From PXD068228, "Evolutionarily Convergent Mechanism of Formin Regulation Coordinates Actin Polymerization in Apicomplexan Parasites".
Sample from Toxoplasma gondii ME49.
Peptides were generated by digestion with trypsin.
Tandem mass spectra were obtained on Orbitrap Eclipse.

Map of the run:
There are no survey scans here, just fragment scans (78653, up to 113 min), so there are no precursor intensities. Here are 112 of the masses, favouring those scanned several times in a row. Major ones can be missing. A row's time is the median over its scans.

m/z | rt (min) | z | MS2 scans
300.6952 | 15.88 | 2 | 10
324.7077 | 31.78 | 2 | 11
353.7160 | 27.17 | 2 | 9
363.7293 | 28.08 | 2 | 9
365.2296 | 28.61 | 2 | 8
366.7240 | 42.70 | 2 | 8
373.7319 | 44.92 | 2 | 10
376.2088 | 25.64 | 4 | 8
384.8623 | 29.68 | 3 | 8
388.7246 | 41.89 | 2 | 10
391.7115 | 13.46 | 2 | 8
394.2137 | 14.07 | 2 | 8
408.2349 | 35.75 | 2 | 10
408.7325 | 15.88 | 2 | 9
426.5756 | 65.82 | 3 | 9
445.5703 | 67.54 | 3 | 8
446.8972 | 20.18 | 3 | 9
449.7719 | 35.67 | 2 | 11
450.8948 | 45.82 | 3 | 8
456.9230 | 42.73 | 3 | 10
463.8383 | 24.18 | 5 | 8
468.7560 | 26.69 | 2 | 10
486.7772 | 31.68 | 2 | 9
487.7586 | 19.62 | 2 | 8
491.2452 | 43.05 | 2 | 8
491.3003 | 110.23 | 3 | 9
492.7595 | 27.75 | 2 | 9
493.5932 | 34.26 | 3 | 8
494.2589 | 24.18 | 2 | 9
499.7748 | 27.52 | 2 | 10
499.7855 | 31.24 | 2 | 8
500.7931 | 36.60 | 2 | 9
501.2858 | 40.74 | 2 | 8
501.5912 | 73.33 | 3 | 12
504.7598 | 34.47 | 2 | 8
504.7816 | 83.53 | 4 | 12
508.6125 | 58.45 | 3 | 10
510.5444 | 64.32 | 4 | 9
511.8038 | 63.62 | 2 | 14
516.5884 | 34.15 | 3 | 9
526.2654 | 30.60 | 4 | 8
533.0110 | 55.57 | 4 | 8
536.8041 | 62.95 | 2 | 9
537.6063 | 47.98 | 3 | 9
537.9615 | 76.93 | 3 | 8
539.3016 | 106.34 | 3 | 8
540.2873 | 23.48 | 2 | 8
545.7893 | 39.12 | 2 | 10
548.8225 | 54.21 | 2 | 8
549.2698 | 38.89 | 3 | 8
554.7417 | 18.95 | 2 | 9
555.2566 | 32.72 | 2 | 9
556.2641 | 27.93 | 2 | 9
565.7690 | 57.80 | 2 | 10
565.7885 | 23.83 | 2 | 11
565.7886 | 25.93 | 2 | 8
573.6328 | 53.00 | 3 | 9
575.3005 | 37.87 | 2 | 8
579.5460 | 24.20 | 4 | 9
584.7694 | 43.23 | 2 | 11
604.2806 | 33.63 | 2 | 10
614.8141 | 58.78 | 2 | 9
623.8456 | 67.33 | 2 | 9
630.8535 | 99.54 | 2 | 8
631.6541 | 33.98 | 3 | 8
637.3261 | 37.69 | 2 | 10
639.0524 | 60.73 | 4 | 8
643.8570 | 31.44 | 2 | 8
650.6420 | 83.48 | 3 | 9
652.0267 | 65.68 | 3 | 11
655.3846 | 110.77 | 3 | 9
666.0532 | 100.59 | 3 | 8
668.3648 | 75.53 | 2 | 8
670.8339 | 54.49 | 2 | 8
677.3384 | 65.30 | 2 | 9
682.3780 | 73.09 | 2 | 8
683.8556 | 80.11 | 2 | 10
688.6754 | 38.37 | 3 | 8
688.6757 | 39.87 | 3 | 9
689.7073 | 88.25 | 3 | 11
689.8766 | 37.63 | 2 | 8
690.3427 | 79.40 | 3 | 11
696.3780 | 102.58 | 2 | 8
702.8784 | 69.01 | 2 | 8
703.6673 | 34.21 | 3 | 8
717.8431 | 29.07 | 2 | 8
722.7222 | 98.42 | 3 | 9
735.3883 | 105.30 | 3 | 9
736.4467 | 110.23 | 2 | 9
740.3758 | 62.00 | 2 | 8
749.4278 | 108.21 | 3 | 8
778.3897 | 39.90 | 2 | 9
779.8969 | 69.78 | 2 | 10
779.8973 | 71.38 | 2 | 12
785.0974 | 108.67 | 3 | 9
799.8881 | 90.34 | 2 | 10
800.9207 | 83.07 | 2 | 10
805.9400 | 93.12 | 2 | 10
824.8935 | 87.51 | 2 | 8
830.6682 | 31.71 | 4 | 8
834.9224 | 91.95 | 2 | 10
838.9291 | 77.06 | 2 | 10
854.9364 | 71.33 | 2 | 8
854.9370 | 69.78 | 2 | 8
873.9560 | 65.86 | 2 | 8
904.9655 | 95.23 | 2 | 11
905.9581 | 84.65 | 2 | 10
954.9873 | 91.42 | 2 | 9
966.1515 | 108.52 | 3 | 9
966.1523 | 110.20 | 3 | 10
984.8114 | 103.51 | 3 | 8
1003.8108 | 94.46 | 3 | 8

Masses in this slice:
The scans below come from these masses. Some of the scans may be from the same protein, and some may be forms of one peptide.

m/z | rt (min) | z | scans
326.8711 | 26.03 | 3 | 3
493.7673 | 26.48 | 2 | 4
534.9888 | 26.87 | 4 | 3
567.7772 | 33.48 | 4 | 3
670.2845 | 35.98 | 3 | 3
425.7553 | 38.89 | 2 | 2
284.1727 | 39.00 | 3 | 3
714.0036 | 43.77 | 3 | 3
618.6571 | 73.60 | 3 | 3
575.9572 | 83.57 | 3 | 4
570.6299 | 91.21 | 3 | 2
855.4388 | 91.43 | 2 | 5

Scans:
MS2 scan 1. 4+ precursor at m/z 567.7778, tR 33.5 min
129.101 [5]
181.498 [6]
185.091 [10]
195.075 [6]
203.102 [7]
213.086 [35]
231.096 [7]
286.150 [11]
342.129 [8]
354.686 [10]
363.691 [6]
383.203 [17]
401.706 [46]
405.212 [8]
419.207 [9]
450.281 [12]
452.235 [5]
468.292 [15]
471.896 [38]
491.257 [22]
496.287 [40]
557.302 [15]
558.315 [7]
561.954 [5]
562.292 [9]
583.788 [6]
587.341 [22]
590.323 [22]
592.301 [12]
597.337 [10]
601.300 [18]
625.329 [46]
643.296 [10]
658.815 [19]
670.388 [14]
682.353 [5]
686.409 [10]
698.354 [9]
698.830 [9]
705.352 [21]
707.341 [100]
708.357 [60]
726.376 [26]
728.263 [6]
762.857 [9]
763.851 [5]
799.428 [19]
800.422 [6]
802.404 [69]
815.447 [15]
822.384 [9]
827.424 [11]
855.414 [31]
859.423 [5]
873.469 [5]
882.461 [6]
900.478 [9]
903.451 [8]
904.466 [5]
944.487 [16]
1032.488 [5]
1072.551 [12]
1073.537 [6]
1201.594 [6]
Match: REPLETEPDEQEEVHFRK - 99%
Peak labels: y11++ (707.341), b5+ (625.329), b4+ (496.287), y11+++ (471.896), int PD (213.086), b7+ (855.414), b6+ (726.376), y4+ (587.341), y10++ (658.815), y9++ (601.300), b3+ (383.203), y7+ (944.487), y6+ (815.447), a4+ (468.292), y8+ (1072.551), y3+ (450.281), y9-H2O++ (592.301), a7+ (827.424), b2+ (286.150), y5+ (686.409), b6-H2O++ (354.686), int PD-CO (185.091), a5+ (597.337), y12-H2O++ (762.857), y11-NH3++ (698.830), b7-H2O++ (419.207), y13++ (822.384), int EPD (342.129), int ET-CO (203.102), int ET (231.096), b6++ (363.691), y9+ (1201.594), y1-H2O+ (129.101)
Further peaks fit a co-eluting peptide: KQNSVLETPDVSQTR (3+, m/z 567.96): y4+ (491.257), b5+ (557.302), y5+ (590.323), b6+ (670.388), y6+ (705.352), b7+ (799.428), y7+ (802.404), b8+ (900.478), y8+ (903.451), y9+ (1032.488)

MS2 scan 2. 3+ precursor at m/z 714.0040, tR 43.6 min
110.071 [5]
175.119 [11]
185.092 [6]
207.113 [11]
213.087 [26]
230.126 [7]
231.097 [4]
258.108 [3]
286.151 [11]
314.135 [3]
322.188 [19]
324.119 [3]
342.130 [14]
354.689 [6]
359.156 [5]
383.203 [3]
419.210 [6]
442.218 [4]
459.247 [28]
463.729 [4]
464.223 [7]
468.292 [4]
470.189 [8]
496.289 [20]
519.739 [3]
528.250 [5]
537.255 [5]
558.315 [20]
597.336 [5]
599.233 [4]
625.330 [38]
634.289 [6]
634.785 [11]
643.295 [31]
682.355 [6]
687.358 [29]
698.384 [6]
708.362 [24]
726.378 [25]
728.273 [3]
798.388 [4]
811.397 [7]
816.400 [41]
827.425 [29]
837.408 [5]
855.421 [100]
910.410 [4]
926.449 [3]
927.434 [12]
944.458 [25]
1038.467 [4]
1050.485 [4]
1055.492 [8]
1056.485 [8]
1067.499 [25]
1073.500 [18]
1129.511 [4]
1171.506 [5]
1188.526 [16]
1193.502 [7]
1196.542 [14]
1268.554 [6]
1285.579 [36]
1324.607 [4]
Against scan 1, this peptide measures about 128.09 Da lighter. Shared peaks include scan 1's b2+, b3+, b4+, b5+, b6+ and b7+. Shifted by that mass: that scan's y3+ to 322.188 (y2+ here), y4+ to 459.247 (y3+ here), y5+ to 558.315 (y4+ here), y6+ to 687.358 (y5+ here), y7+ to 816.400 (y6+ here).
Match: REPLETEPDEQEEVHFR - 99%
Peak labels: b7+ (855.421), y6+ (816.400), b5+ (625.330), y10+ (1285.579), y10++ (643.295), y5+ (687.358), a7+ (827.425), y3+ (459.247), int PD (213.087), y7+ (944.458), b9+ (1067.499), b6+ (726.378), b6-H2O+ (708.362), y4+ (558.315), b4+ (496.289), y2+ (322.188), y8+ (1073.500), y9+ (1188.526), b10+ (1196.542), int EPD (342.130), y7-NH3+ (927.434), y10-NH3++ (634.785), b2+ (286.151), y1+ (175.119), int PDEQ (470.189), y8-H2O+ (1055.492), y3++ (230.126), y7-NH3++ (464.223), a6+ (698.384), int PD-CO (185.092), y10-H2O++ (634.289), b6-H2O++ (354.689), y10-NH3+ (1268.554), b7-H2O++ (419.210), b7-H2O+ (837.408), imm. H (110.071), y8-H2O++ (528.250), a5+ (597.336), y8++ (537.255), y9-NH3+ (1171.506), y6-H2O+ (798.388), a4+ (468.292), b11+ (1324.607), y7-H2O++ (463.729), int PDEQE (599.233), y3-NH3+ (442.218), int ET (231.097), int EQ (258.108), b3+ (383.203), y7-H2O+ (926.449), int PDEQEE (728.273), int EPD-H2O (324.119)

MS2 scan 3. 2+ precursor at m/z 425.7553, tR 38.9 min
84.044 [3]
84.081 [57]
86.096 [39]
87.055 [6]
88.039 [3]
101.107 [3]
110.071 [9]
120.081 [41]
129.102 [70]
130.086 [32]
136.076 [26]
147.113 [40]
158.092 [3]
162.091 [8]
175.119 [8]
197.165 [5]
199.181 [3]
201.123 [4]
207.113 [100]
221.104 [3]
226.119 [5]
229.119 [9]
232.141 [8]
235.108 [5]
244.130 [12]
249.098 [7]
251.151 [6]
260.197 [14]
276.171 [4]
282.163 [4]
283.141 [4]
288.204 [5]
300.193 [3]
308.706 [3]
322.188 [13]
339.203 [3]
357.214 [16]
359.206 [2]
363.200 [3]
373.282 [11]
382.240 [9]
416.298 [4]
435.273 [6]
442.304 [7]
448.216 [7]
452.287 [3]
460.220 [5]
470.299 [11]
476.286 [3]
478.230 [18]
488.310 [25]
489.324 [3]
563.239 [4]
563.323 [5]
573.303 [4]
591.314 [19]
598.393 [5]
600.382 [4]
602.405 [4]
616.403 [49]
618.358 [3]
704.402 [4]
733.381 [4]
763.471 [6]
Match: SFKDLLK - 99%
Peak labels: a2+ (207.113), y1-H2O+ (129.102), imm. K-NH3 (84.081), y5+ (616.403), imm. F (120.081), y1+ (147.113), imm. L/I (86.096), y1-NH3+ (130.086), y4+ (488.310), b5+ (591.314), b4+ (478.230), int KDL (357.214), y2+ (260.197), int KD (244.130), y4-H2O+ (470.299), y3+ (373.282), y6++ (382.240), int DL (229.119), y6+ (763.471), y5-H2O+ (598.393), a5+ (563.323), b2+ (235.108), b4-H2O+ (460.220), int FK (276.171), int DL-CO (201.123), b5-H2O+ (573.303), b6+ (704.402), y5-NH3++ (300.193), y5++ (308.706), b3+ (363.200), imm. K (101.107), imm. D (88.039)
Further peaks fit a co-eluting peptide: LHALLYDSEGR (3+, m/z 425.22): y1+ (175.119), y2+ (232.141), b2+ (251.151), b3+ (322.188), b4+ (435.273), y4+ (448.216), y5+ (563.239)

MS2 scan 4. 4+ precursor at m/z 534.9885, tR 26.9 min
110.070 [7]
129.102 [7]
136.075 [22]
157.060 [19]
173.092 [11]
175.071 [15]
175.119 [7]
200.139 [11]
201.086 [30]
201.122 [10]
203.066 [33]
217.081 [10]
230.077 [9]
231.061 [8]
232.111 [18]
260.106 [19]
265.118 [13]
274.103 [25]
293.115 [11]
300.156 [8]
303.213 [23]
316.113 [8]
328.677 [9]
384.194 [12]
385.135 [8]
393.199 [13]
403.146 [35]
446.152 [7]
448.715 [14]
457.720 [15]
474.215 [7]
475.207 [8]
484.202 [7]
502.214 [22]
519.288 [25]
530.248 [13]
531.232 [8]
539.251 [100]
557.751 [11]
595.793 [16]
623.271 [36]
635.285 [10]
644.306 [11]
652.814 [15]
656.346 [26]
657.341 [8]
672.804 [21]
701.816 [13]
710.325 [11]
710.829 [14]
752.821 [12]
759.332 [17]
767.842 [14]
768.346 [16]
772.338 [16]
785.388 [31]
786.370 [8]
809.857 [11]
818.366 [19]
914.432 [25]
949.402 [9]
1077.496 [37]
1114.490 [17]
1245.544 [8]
Match: SDAEVTDDNIYEEHTDRK - 99%
Peak labels: y8++ (539.251), y8+ (1077.496), b4+ (403.146), b2+ (203.066), y6+ (785.388), int AE (201.086), y5+ (656.346), y4+ (519.288), y7+ (914.432), b3+ (274.103), y2+ (303.213), b5+ (502.214), imm. Y (136.075), y13++ (818.366), y12-NH3++ (759.332), y9++ (595.793), y12++ isotope (768.346), y7++ (457.720), a2+ (175.071), y10++ (652.814), y12++ (767.842), y11++ isotope (710.829), y7-H2O++ (448.715), y8-H2O++ (530.248), y6++ (393.199), int YE-CO (265.118), y11-NH3++ (701.816), y6-H2O++ (384.194), y10-NH3++ (644.306), y13-NH3++ (809.857), y11++ (710.325), int YE (293.115), int AE-CO (173.092), int VT (201.122), int TD (217.081), y5++ (328.677), int DN (230.077), int DAE (316.113), int DD (231.061), int AEV (300.156), b4-H2O+ (385.135), b5-H2O+ (484.202), imm. H (110.070), int TDDN (446.152), y1-H2O+ (129.102)

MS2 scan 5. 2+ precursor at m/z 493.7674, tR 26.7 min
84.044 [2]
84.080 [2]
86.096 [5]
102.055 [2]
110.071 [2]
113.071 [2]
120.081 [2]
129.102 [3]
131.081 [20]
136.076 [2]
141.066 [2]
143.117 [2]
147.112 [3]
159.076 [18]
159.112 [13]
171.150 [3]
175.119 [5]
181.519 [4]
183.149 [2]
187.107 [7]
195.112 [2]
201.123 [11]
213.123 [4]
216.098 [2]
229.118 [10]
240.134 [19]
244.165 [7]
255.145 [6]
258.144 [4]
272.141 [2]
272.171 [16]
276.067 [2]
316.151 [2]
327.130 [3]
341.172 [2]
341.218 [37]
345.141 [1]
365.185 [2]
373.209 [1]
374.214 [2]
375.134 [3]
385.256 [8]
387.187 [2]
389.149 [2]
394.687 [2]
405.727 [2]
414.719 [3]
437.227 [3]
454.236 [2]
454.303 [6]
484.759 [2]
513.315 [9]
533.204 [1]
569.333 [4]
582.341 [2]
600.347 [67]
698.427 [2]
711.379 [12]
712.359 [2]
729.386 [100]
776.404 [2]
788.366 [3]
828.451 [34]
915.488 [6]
Match: ASVESQLPR - 99%
Peak labels: y6+ (729.386), y5+ (600.347), y7+ (828.451), a2+ (131.081), b3-H2O+ (240.134), b2+ (159.076), y2+ (272.171), int SV-CO (159.112), y6-H2O+ (711.379), int VE-CO (201.123), int VE (229.118), y4+ (513.315), y3+ (385.256), int SV (187.107), y2-NH3+ (255.145), y8+ (915.488), y1+ (175.119), imm. L/I (86.096), b3+ (258.144), int ESQ-H2O (327.130), imm. E-H2O (84.044), b2-H2O+ (141.066), imm. E (102.055), y7-H2O++ (405.727), int SVE (316.151), int SQ (216.098), b4+ (387.187), y6-NH3+ (712.359), parent-H2O++ (484.759), y5-H2O+ (582.341), int ESQ (345.141)
Further peaks fit a co-eluting peptide: SAVC[Carbamidomethyl]DIPPK (2+, m/z 493.75): y1+ (147.112), y2+ (244.165), y3+ (341.218), y4+ (454.303), b5+ (533.204), y5+ (569.333)

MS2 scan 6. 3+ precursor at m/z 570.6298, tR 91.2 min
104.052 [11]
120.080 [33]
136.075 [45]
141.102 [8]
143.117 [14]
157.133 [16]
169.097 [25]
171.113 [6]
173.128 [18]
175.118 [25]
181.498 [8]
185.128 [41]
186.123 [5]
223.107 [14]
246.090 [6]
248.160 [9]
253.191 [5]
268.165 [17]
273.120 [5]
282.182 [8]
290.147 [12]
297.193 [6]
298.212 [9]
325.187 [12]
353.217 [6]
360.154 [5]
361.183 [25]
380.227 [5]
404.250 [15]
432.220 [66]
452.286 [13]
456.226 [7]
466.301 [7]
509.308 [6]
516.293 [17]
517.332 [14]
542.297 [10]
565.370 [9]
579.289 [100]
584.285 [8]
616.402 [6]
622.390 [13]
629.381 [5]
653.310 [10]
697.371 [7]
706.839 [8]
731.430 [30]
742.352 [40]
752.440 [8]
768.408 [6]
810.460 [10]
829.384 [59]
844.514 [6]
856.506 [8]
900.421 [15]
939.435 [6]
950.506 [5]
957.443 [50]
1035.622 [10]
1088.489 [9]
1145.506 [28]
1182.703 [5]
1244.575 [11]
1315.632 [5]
Match: LALPAVGMGASYFAADR - 99%
Peak labels: y5+ (579.289), y4+ (432.220), y7+ (829.384), y9+ (957.443), imm. Y (136.075), b2+ (185.128), y6+ (742.352), imm. F (120.080), y11+ (1145.506), y1+ (175.118), int PA (169.097), y3+ (361.183), int PAV (268.165), a2+ (157.133), y8+ (900.421), int AV-CO (143.117), b7+ (622.390), y2+ (290.147), int PAVG (325.187), y12+ (1244.575), imm. M (104.052), b9+ (810.460), y10+ (1088.489), b3+ (298.212), b6+ (565.370), int ALP (282.182), y14++ (706.839), int PA-CO (141.102), b5+ (466.301), int PAVGM (456.226), y9-H2O+ (939.435), int GMG (246.090), int ALPA (353.217), int AV (171.113), b11-H2O+ (950.506), y2-NH3+ (273.120)

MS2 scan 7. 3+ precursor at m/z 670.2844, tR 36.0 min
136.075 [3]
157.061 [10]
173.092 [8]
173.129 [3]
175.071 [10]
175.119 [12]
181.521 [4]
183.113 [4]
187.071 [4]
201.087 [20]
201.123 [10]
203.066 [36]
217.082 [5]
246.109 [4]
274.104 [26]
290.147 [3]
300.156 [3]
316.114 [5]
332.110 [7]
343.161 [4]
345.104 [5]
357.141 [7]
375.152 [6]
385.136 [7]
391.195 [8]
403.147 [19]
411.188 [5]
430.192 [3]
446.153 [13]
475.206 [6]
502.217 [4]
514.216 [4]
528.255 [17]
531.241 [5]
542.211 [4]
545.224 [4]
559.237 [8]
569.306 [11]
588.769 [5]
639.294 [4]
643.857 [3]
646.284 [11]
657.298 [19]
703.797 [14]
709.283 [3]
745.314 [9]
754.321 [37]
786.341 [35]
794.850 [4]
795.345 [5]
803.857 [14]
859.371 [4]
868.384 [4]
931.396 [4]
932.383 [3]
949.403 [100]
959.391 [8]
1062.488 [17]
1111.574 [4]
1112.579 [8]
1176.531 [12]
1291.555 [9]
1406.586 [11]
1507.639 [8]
Relative to scan 4, this peptide measures about 128.09 Da lighter. Recurring here: that scan's b2+, b3+, b4+ and b5+. Moved by the same mass: scan 4's y2+ to 175.119 (y1+ here), y4+ to 391.195 (y3+ here), y5+ to 528.255 (y4+ here), y6+ to 657.298 (y5+ here), y7+ to 786.341 (y6+ here).
Match: SDAEVTDDNIYEEHTDR - 99%
Peak labels: y7+ (949.403), y12++ (754.321), b2+ (203.066), y6+ (786.341), b3+ (274.104), int AE (201.087), y5+ (657.298), b4+ (403.147), y4+ (528.255), y8+ (1062.488), y11++ (703.797), y13++ (803.857), int TDDN (446.153), y1+ (175.119), y9+ (1176.531), y10++ (646.284), y11+ (1406.586), a2+ (175.071), int VT (201.123), y12-H2O++ (745.314), y10+ (1291.555), y3+ (391.195), y12+ (1507.639), int AE-CO (173.092), b4-H2O+ (385.136), int TDD (332.110), a4+ (375.152), y7++ (475.206), int TD (217.082), int DAE (316.114), y13-NH3++ (795.345), y9++ (588.769), int DDN (345.104), y14++ (868.384), y13-H2O++ (794.850), y14-H2O++ (859.371), b5+ (502.217), int VT-H2O (183.113), y7-H2O+ (931.396), int DA (187.071), a3+ (246.109), int DNI (343.161), int AEV (300.156), imm. Y (136.075), int VT-CO (173.129), y2+ (290.147), y7-NH3+ (932.383)

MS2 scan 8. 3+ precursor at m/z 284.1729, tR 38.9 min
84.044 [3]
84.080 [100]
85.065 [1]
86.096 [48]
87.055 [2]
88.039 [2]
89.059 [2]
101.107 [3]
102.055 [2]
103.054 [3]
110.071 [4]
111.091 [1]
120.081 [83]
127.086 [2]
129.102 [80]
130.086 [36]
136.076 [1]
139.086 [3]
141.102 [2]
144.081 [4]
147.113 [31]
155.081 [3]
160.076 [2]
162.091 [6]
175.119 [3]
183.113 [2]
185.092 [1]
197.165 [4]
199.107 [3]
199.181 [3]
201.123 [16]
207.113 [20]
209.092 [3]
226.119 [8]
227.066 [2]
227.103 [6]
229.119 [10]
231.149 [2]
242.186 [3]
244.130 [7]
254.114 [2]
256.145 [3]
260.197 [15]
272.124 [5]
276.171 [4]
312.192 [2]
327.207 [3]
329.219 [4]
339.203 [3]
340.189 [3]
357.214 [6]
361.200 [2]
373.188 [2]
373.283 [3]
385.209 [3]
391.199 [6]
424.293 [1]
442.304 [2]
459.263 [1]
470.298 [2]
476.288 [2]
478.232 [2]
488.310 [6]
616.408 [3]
Same neutral mass as scan 3, in a different charge state and at about the same time. The peaks in common include that scan's b4+, y1+, y2+, y3+, y4+ and y5+.
Match: SFKDLLK - 99%
Peak labels: imm. K-NH3 (84.080), imm. F (120.081), y1-H2O+ (129.102), imm. L/I (86.096), y1-NH3+ (130.086), y1+ (147.113), a2+ (207.113), int DL-CO (201.123), y2+ (260.197), int DL (229.119), int KD (244.130), int FKD (391.199), int KDL (357.214), y4+ (488.310), int FK (276.171), imm. K (101.107), y3+ (373.283), y5+ (616.408), y2-H2O+ (242.186), y4-H2O+ (470.298), b4+ (478.232), imm. D (88.039)

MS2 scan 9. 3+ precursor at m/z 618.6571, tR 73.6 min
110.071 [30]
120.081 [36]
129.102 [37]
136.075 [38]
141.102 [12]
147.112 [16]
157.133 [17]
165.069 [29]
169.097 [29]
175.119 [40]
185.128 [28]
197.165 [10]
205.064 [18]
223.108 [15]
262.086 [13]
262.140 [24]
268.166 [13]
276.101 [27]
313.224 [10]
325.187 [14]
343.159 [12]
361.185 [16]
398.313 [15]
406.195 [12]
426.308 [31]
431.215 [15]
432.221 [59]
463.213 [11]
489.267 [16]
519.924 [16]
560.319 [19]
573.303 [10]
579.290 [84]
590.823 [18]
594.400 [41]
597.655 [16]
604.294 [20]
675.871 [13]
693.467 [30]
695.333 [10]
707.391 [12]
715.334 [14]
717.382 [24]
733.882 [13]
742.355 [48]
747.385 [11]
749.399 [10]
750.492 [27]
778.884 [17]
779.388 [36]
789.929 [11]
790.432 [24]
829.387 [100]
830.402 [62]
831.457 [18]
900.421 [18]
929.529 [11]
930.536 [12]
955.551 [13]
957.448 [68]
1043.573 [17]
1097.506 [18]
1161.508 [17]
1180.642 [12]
Relative to scan 6, this peptide measures about 144.08 Da heavier. Recurring here: scan 6's y1+, y3+, y4+, y5+, y6+, y7+, y8+ and y9+.
Match: KLALPAVGM[Oxidation]GASYFAADR - 99%
Peak labels: y7+ (829.387), y5+ (579.290), y9+ (957.448), y4+ (432.221), y6+ (742.355), b6+ (594.400), y1+ (175.119), imm. Y (136.075), imm. F (120.081), b4+ (426.308), b7+ (693.467), int PA (169.097), int LA (185.128), b8+ (750.492), int M[Oxidation]GA (276.101), y11-CH4SO+ (1097.506), y8+ (900.421), int GM[Oxidation] (205.064), int LA-CO (157.133), y11+ (1161.508), y3+ (361.185), a4+ (398.313), int PAVG (325.187), int PAV (268.166), int GM[Oxidation]G (262.086), int PA-CO (141.102), y7-H2O++ (406.195), b3+ (313.224)

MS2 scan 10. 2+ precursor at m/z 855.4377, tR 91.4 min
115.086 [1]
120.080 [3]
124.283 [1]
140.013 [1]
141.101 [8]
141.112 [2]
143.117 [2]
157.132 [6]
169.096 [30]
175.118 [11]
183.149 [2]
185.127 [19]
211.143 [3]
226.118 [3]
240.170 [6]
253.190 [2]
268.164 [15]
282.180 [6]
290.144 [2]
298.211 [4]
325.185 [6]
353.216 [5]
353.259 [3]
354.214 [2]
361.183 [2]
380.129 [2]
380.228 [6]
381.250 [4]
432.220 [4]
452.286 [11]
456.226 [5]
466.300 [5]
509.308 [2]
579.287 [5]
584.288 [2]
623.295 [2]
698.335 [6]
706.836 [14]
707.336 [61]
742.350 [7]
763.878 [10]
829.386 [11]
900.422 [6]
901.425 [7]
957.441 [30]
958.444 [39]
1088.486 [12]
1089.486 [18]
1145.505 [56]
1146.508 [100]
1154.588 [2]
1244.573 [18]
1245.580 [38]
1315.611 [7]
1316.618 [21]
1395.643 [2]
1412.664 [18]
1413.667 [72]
The same neutral mass as scan 6, in a different charge state and at about the same time. The peaks in common include that scan's y6+, y7+, y8+, y9+, y10+, y11+, y12+ and y14++.
Match: LALPAVGMGASYFAADR - 99%
Peak labels: y11+ (1145.505), y9+ (957.441), b2+ (185.127), y14+ (1412.664), y12+ (1244.573), int PAV (268.164), y14++ (706.836), y10+ (1088.486), y7+ (829.386), y1+ (175.118), y6+ (742.350), y8+ isotope (901.425), y13+ (1315.611), y8+ (900.422), int ALP (282.180), int PAVG (325.185), a2+ (157.132), int ALPA (353.216), b5+ (466.300), int PAVGM (456.226), y5+ (579.287), b3+ (298.211), y4+ (432.220), int LPAV (381.250), imm. F (120.080), y3+ (361.183), y14-NH3+ (1395.643), y2+ (290.144)

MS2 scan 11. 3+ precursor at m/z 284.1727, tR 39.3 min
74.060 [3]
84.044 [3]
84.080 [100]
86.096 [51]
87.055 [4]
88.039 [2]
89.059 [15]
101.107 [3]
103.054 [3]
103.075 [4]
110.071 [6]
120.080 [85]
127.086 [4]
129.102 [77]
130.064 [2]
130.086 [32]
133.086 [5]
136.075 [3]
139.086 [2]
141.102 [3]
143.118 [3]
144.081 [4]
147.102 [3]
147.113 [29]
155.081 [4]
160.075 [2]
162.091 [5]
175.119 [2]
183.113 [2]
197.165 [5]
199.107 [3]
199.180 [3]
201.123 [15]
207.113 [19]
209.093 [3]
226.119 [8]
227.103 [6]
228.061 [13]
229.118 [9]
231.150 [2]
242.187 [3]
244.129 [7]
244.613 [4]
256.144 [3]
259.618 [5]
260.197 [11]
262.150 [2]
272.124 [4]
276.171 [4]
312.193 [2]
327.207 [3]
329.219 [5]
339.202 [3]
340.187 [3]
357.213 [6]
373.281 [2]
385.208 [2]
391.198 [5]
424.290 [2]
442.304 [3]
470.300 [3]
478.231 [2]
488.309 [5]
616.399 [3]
Same neutral mass as scan 3, at another charge and at about the same time. Shared peaks include scan 3's b4+, y1+, y2+, y3+, y4+ and y5+.
Match: SFKDLLK - 98%
Peak labels: imm. K-NH3 (84.080), imm. F (120.080), y1-H2O+ (129.102), imm. L/I (86.096), y1-NH3+ (130.086), y1+ (147.113), a2+ (207.113), y2+ (260.197), int KDL (357.213), y4+ (488.309), int FKD (391.198), y5+ (616.399), y2-H2O+ (242.187), y1++ (74.060), imm. K (101.107), y4-H2O+ (470.300), imm. D (88.039), b4+ (478.231), y3+ (373.281)

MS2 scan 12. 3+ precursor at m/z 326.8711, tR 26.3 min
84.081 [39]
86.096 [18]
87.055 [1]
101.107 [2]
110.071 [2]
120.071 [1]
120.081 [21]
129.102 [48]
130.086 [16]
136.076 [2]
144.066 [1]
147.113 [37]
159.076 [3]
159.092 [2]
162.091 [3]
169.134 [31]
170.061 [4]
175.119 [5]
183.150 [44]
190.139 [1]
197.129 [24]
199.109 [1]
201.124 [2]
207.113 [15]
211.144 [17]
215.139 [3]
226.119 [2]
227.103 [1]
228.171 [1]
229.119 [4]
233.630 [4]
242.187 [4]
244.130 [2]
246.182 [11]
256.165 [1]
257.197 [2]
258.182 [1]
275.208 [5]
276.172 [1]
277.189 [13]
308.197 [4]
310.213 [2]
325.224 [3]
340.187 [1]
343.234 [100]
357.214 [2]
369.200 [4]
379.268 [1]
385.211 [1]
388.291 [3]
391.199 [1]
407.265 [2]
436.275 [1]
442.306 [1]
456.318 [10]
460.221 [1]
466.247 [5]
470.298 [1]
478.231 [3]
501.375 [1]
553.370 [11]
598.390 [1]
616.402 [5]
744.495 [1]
Against scan 8, this peptide measures about 128.09 Da heavier. Recurring here: that scan's b4+ and y1+. Moved by the same mass: scan 8's y2+ to 388.291 (y3+ here), y3+ to 501.375 (y4+ here), y4+ to 616.402 (y5+ here), y5+ to 744.495 (y6+ here).
Match: SFKDLLKK - 99%
Peak labels: y1-H2O+ (129.102), imm. K-NH3 (84.081), y1+ (147.113), imm. F (120.081), imm. L/I (86.096), y1-NH3+ (130.086), a2+ (207.113), y2+ (275.208), y5+ (616.402), y3+ (388.291), b4+ (478.231), y2-H2O+ (257.197), int KDL (357.214), imm. K (101.107), int FKD (391.199), y2-NH3+ (258.182), int KDLL (470.298), y5-H2O+ (598.390), b4-H2O+ (460.221), y6+ (744.495), y4+ (501.375)

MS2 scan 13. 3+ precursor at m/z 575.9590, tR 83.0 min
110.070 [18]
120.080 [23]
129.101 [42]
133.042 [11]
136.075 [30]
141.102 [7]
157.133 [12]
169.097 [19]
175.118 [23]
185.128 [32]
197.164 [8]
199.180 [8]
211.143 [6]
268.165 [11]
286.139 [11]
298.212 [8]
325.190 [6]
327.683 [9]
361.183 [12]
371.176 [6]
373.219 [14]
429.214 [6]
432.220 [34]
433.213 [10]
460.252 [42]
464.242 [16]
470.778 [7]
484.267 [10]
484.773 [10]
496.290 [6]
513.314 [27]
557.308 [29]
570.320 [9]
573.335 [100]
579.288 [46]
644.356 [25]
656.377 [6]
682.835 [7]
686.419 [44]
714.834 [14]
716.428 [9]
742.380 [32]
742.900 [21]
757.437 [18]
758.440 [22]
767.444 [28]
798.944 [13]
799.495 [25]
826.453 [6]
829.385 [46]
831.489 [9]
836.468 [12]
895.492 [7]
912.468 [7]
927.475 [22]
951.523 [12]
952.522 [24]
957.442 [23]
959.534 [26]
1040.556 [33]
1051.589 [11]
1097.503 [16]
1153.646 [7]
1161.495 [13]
Relative to scan 6, this peptide measures about 15.99 Da heavier. The peaks in common include that scan's b2+, b3+, y1+, y3+, y4+, y5+, y7+ and y9+. Shifted by that mass, divided by the ion's charge: scan 6's b9+ to 826.453, y11+ to 1161.495, y14++ to 714.834.
Match: LALPAVGM[Oxidation]GASYFAADR - 99%
Peak labels: y7+ (829.385), y5+ (579.288), y4+ (432.220), b2+ (185.128), imm. Y (136.075), y9+ (957.442), y1+ (175.118), imm. F (120.080), y11-CH4SO+ (1097.503), y14++ (714.834), y11+ (1161.495), y3+ (361.183), a2+ (157.133), int PAV (268.165), b3+ (298.212), y14-CH4SO++ (682.835), b9+ (826.453), int PAVG (325.190)
Further peaks fit a co-eluting peptide: KIGDLFVGHLMPQLR (3+, m/z 575.33): y4+ (513.314), y5+ (644.356), y6+ (757.437), y8+ (951.523)

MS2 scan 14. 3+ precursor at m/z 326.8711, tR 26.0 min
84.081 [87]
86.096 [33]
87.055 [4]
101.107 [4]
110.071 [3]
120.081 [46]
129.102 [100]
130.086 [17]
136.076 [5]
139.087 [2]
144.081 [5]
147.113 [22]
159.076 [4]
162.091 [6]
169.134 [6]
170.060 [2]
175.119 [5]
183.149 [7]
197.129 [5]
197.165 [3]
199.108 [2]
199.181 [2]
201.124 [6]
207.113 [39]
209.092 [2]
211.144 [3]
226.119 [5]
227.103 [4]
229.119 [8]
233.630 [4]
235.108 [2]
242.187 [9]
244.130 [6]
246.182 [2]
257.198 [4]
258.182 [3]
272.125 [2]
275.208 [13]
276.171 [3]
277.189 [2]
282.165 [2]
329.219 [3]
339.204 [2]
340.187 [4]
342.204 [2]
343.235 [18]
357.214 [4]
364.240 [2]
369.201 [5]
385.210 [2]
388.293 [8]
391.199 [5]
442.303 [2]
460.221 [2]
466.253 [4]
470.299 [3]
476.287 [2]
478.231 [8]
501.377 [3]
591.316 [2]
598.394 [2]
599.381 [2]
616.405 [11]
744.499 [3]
The same precursor as scan 12 and at about the same time. The peaks in common include scan 12's b4+, y1+, y2+, y3+, y4+, y5+ and y6+.
Match: SFKDLLKK - 99%
Peak labels: y1-H2O+ (129.102), imm. K-NH3 (84.081), imm. F (120.081), a2+ (207.113), imm. L/I (86.096), y1+ (147.113), y1-NH3+ (130.086), y2+ (275.208), y5+ (616.405), b4+ (478.231), y3+ (388.293), int FKD (391.199), y2-H2O+ (257.198), int KDL (357.214), imm. K (101.107), y4+ (501.377), y2-NH3+ (258.182), int KDLL (470.299), y6+ (744.499), y5-H2O+ (598.394), b4-H2O+ (460.221), y6-NH3++ (364.240), b2+ (235.108), int DLL (342.204), b5+ (591.316), y5-NH3+ (599.381)

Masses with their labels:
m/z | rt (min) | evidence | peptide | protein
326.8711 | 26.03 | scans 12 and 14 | SFKDLLKK | GRA7
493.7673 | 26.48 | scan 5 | ASVESQLPR | GRA7
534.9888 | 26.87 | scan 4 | SDAEVTDDNIYEEHTDRK | GRA7
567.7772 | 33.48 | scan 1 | REPLETEPDEQEEVHFRK | GRA7
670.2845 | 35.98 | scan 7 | SDAEVTDDNIYEEHTDR | GRA7
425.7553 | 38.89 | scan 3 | SFKDLLK | GRA7
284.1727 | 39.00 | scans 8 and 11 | SFKDLLK | GRA7
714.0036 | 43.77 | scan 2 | REPLETEPDEQEEVHFR | GRA7
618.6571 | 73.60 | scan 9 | KLALPAVGM[Oxidation]GASYFAADR | GRA7
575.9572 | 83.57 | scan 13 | LALPAVGM[Oxidation]GASYFAADR | GRA7
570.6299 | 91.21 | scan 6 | LALPAVGMGASYFAADR | GRA7
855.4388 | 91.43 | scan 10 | LALPAVGMGASYFAADR | GRA7

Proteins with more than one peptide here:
- Scans 1, 2, 3, 4, 5, 6, 7, 8, 9, 10, 11, 12, 13 and 14: 9 peptides of Dense granule protein 7 (GRA7, O00933). These scans cover residues 76-102, 107-124 and 135-159 of its 236 residues.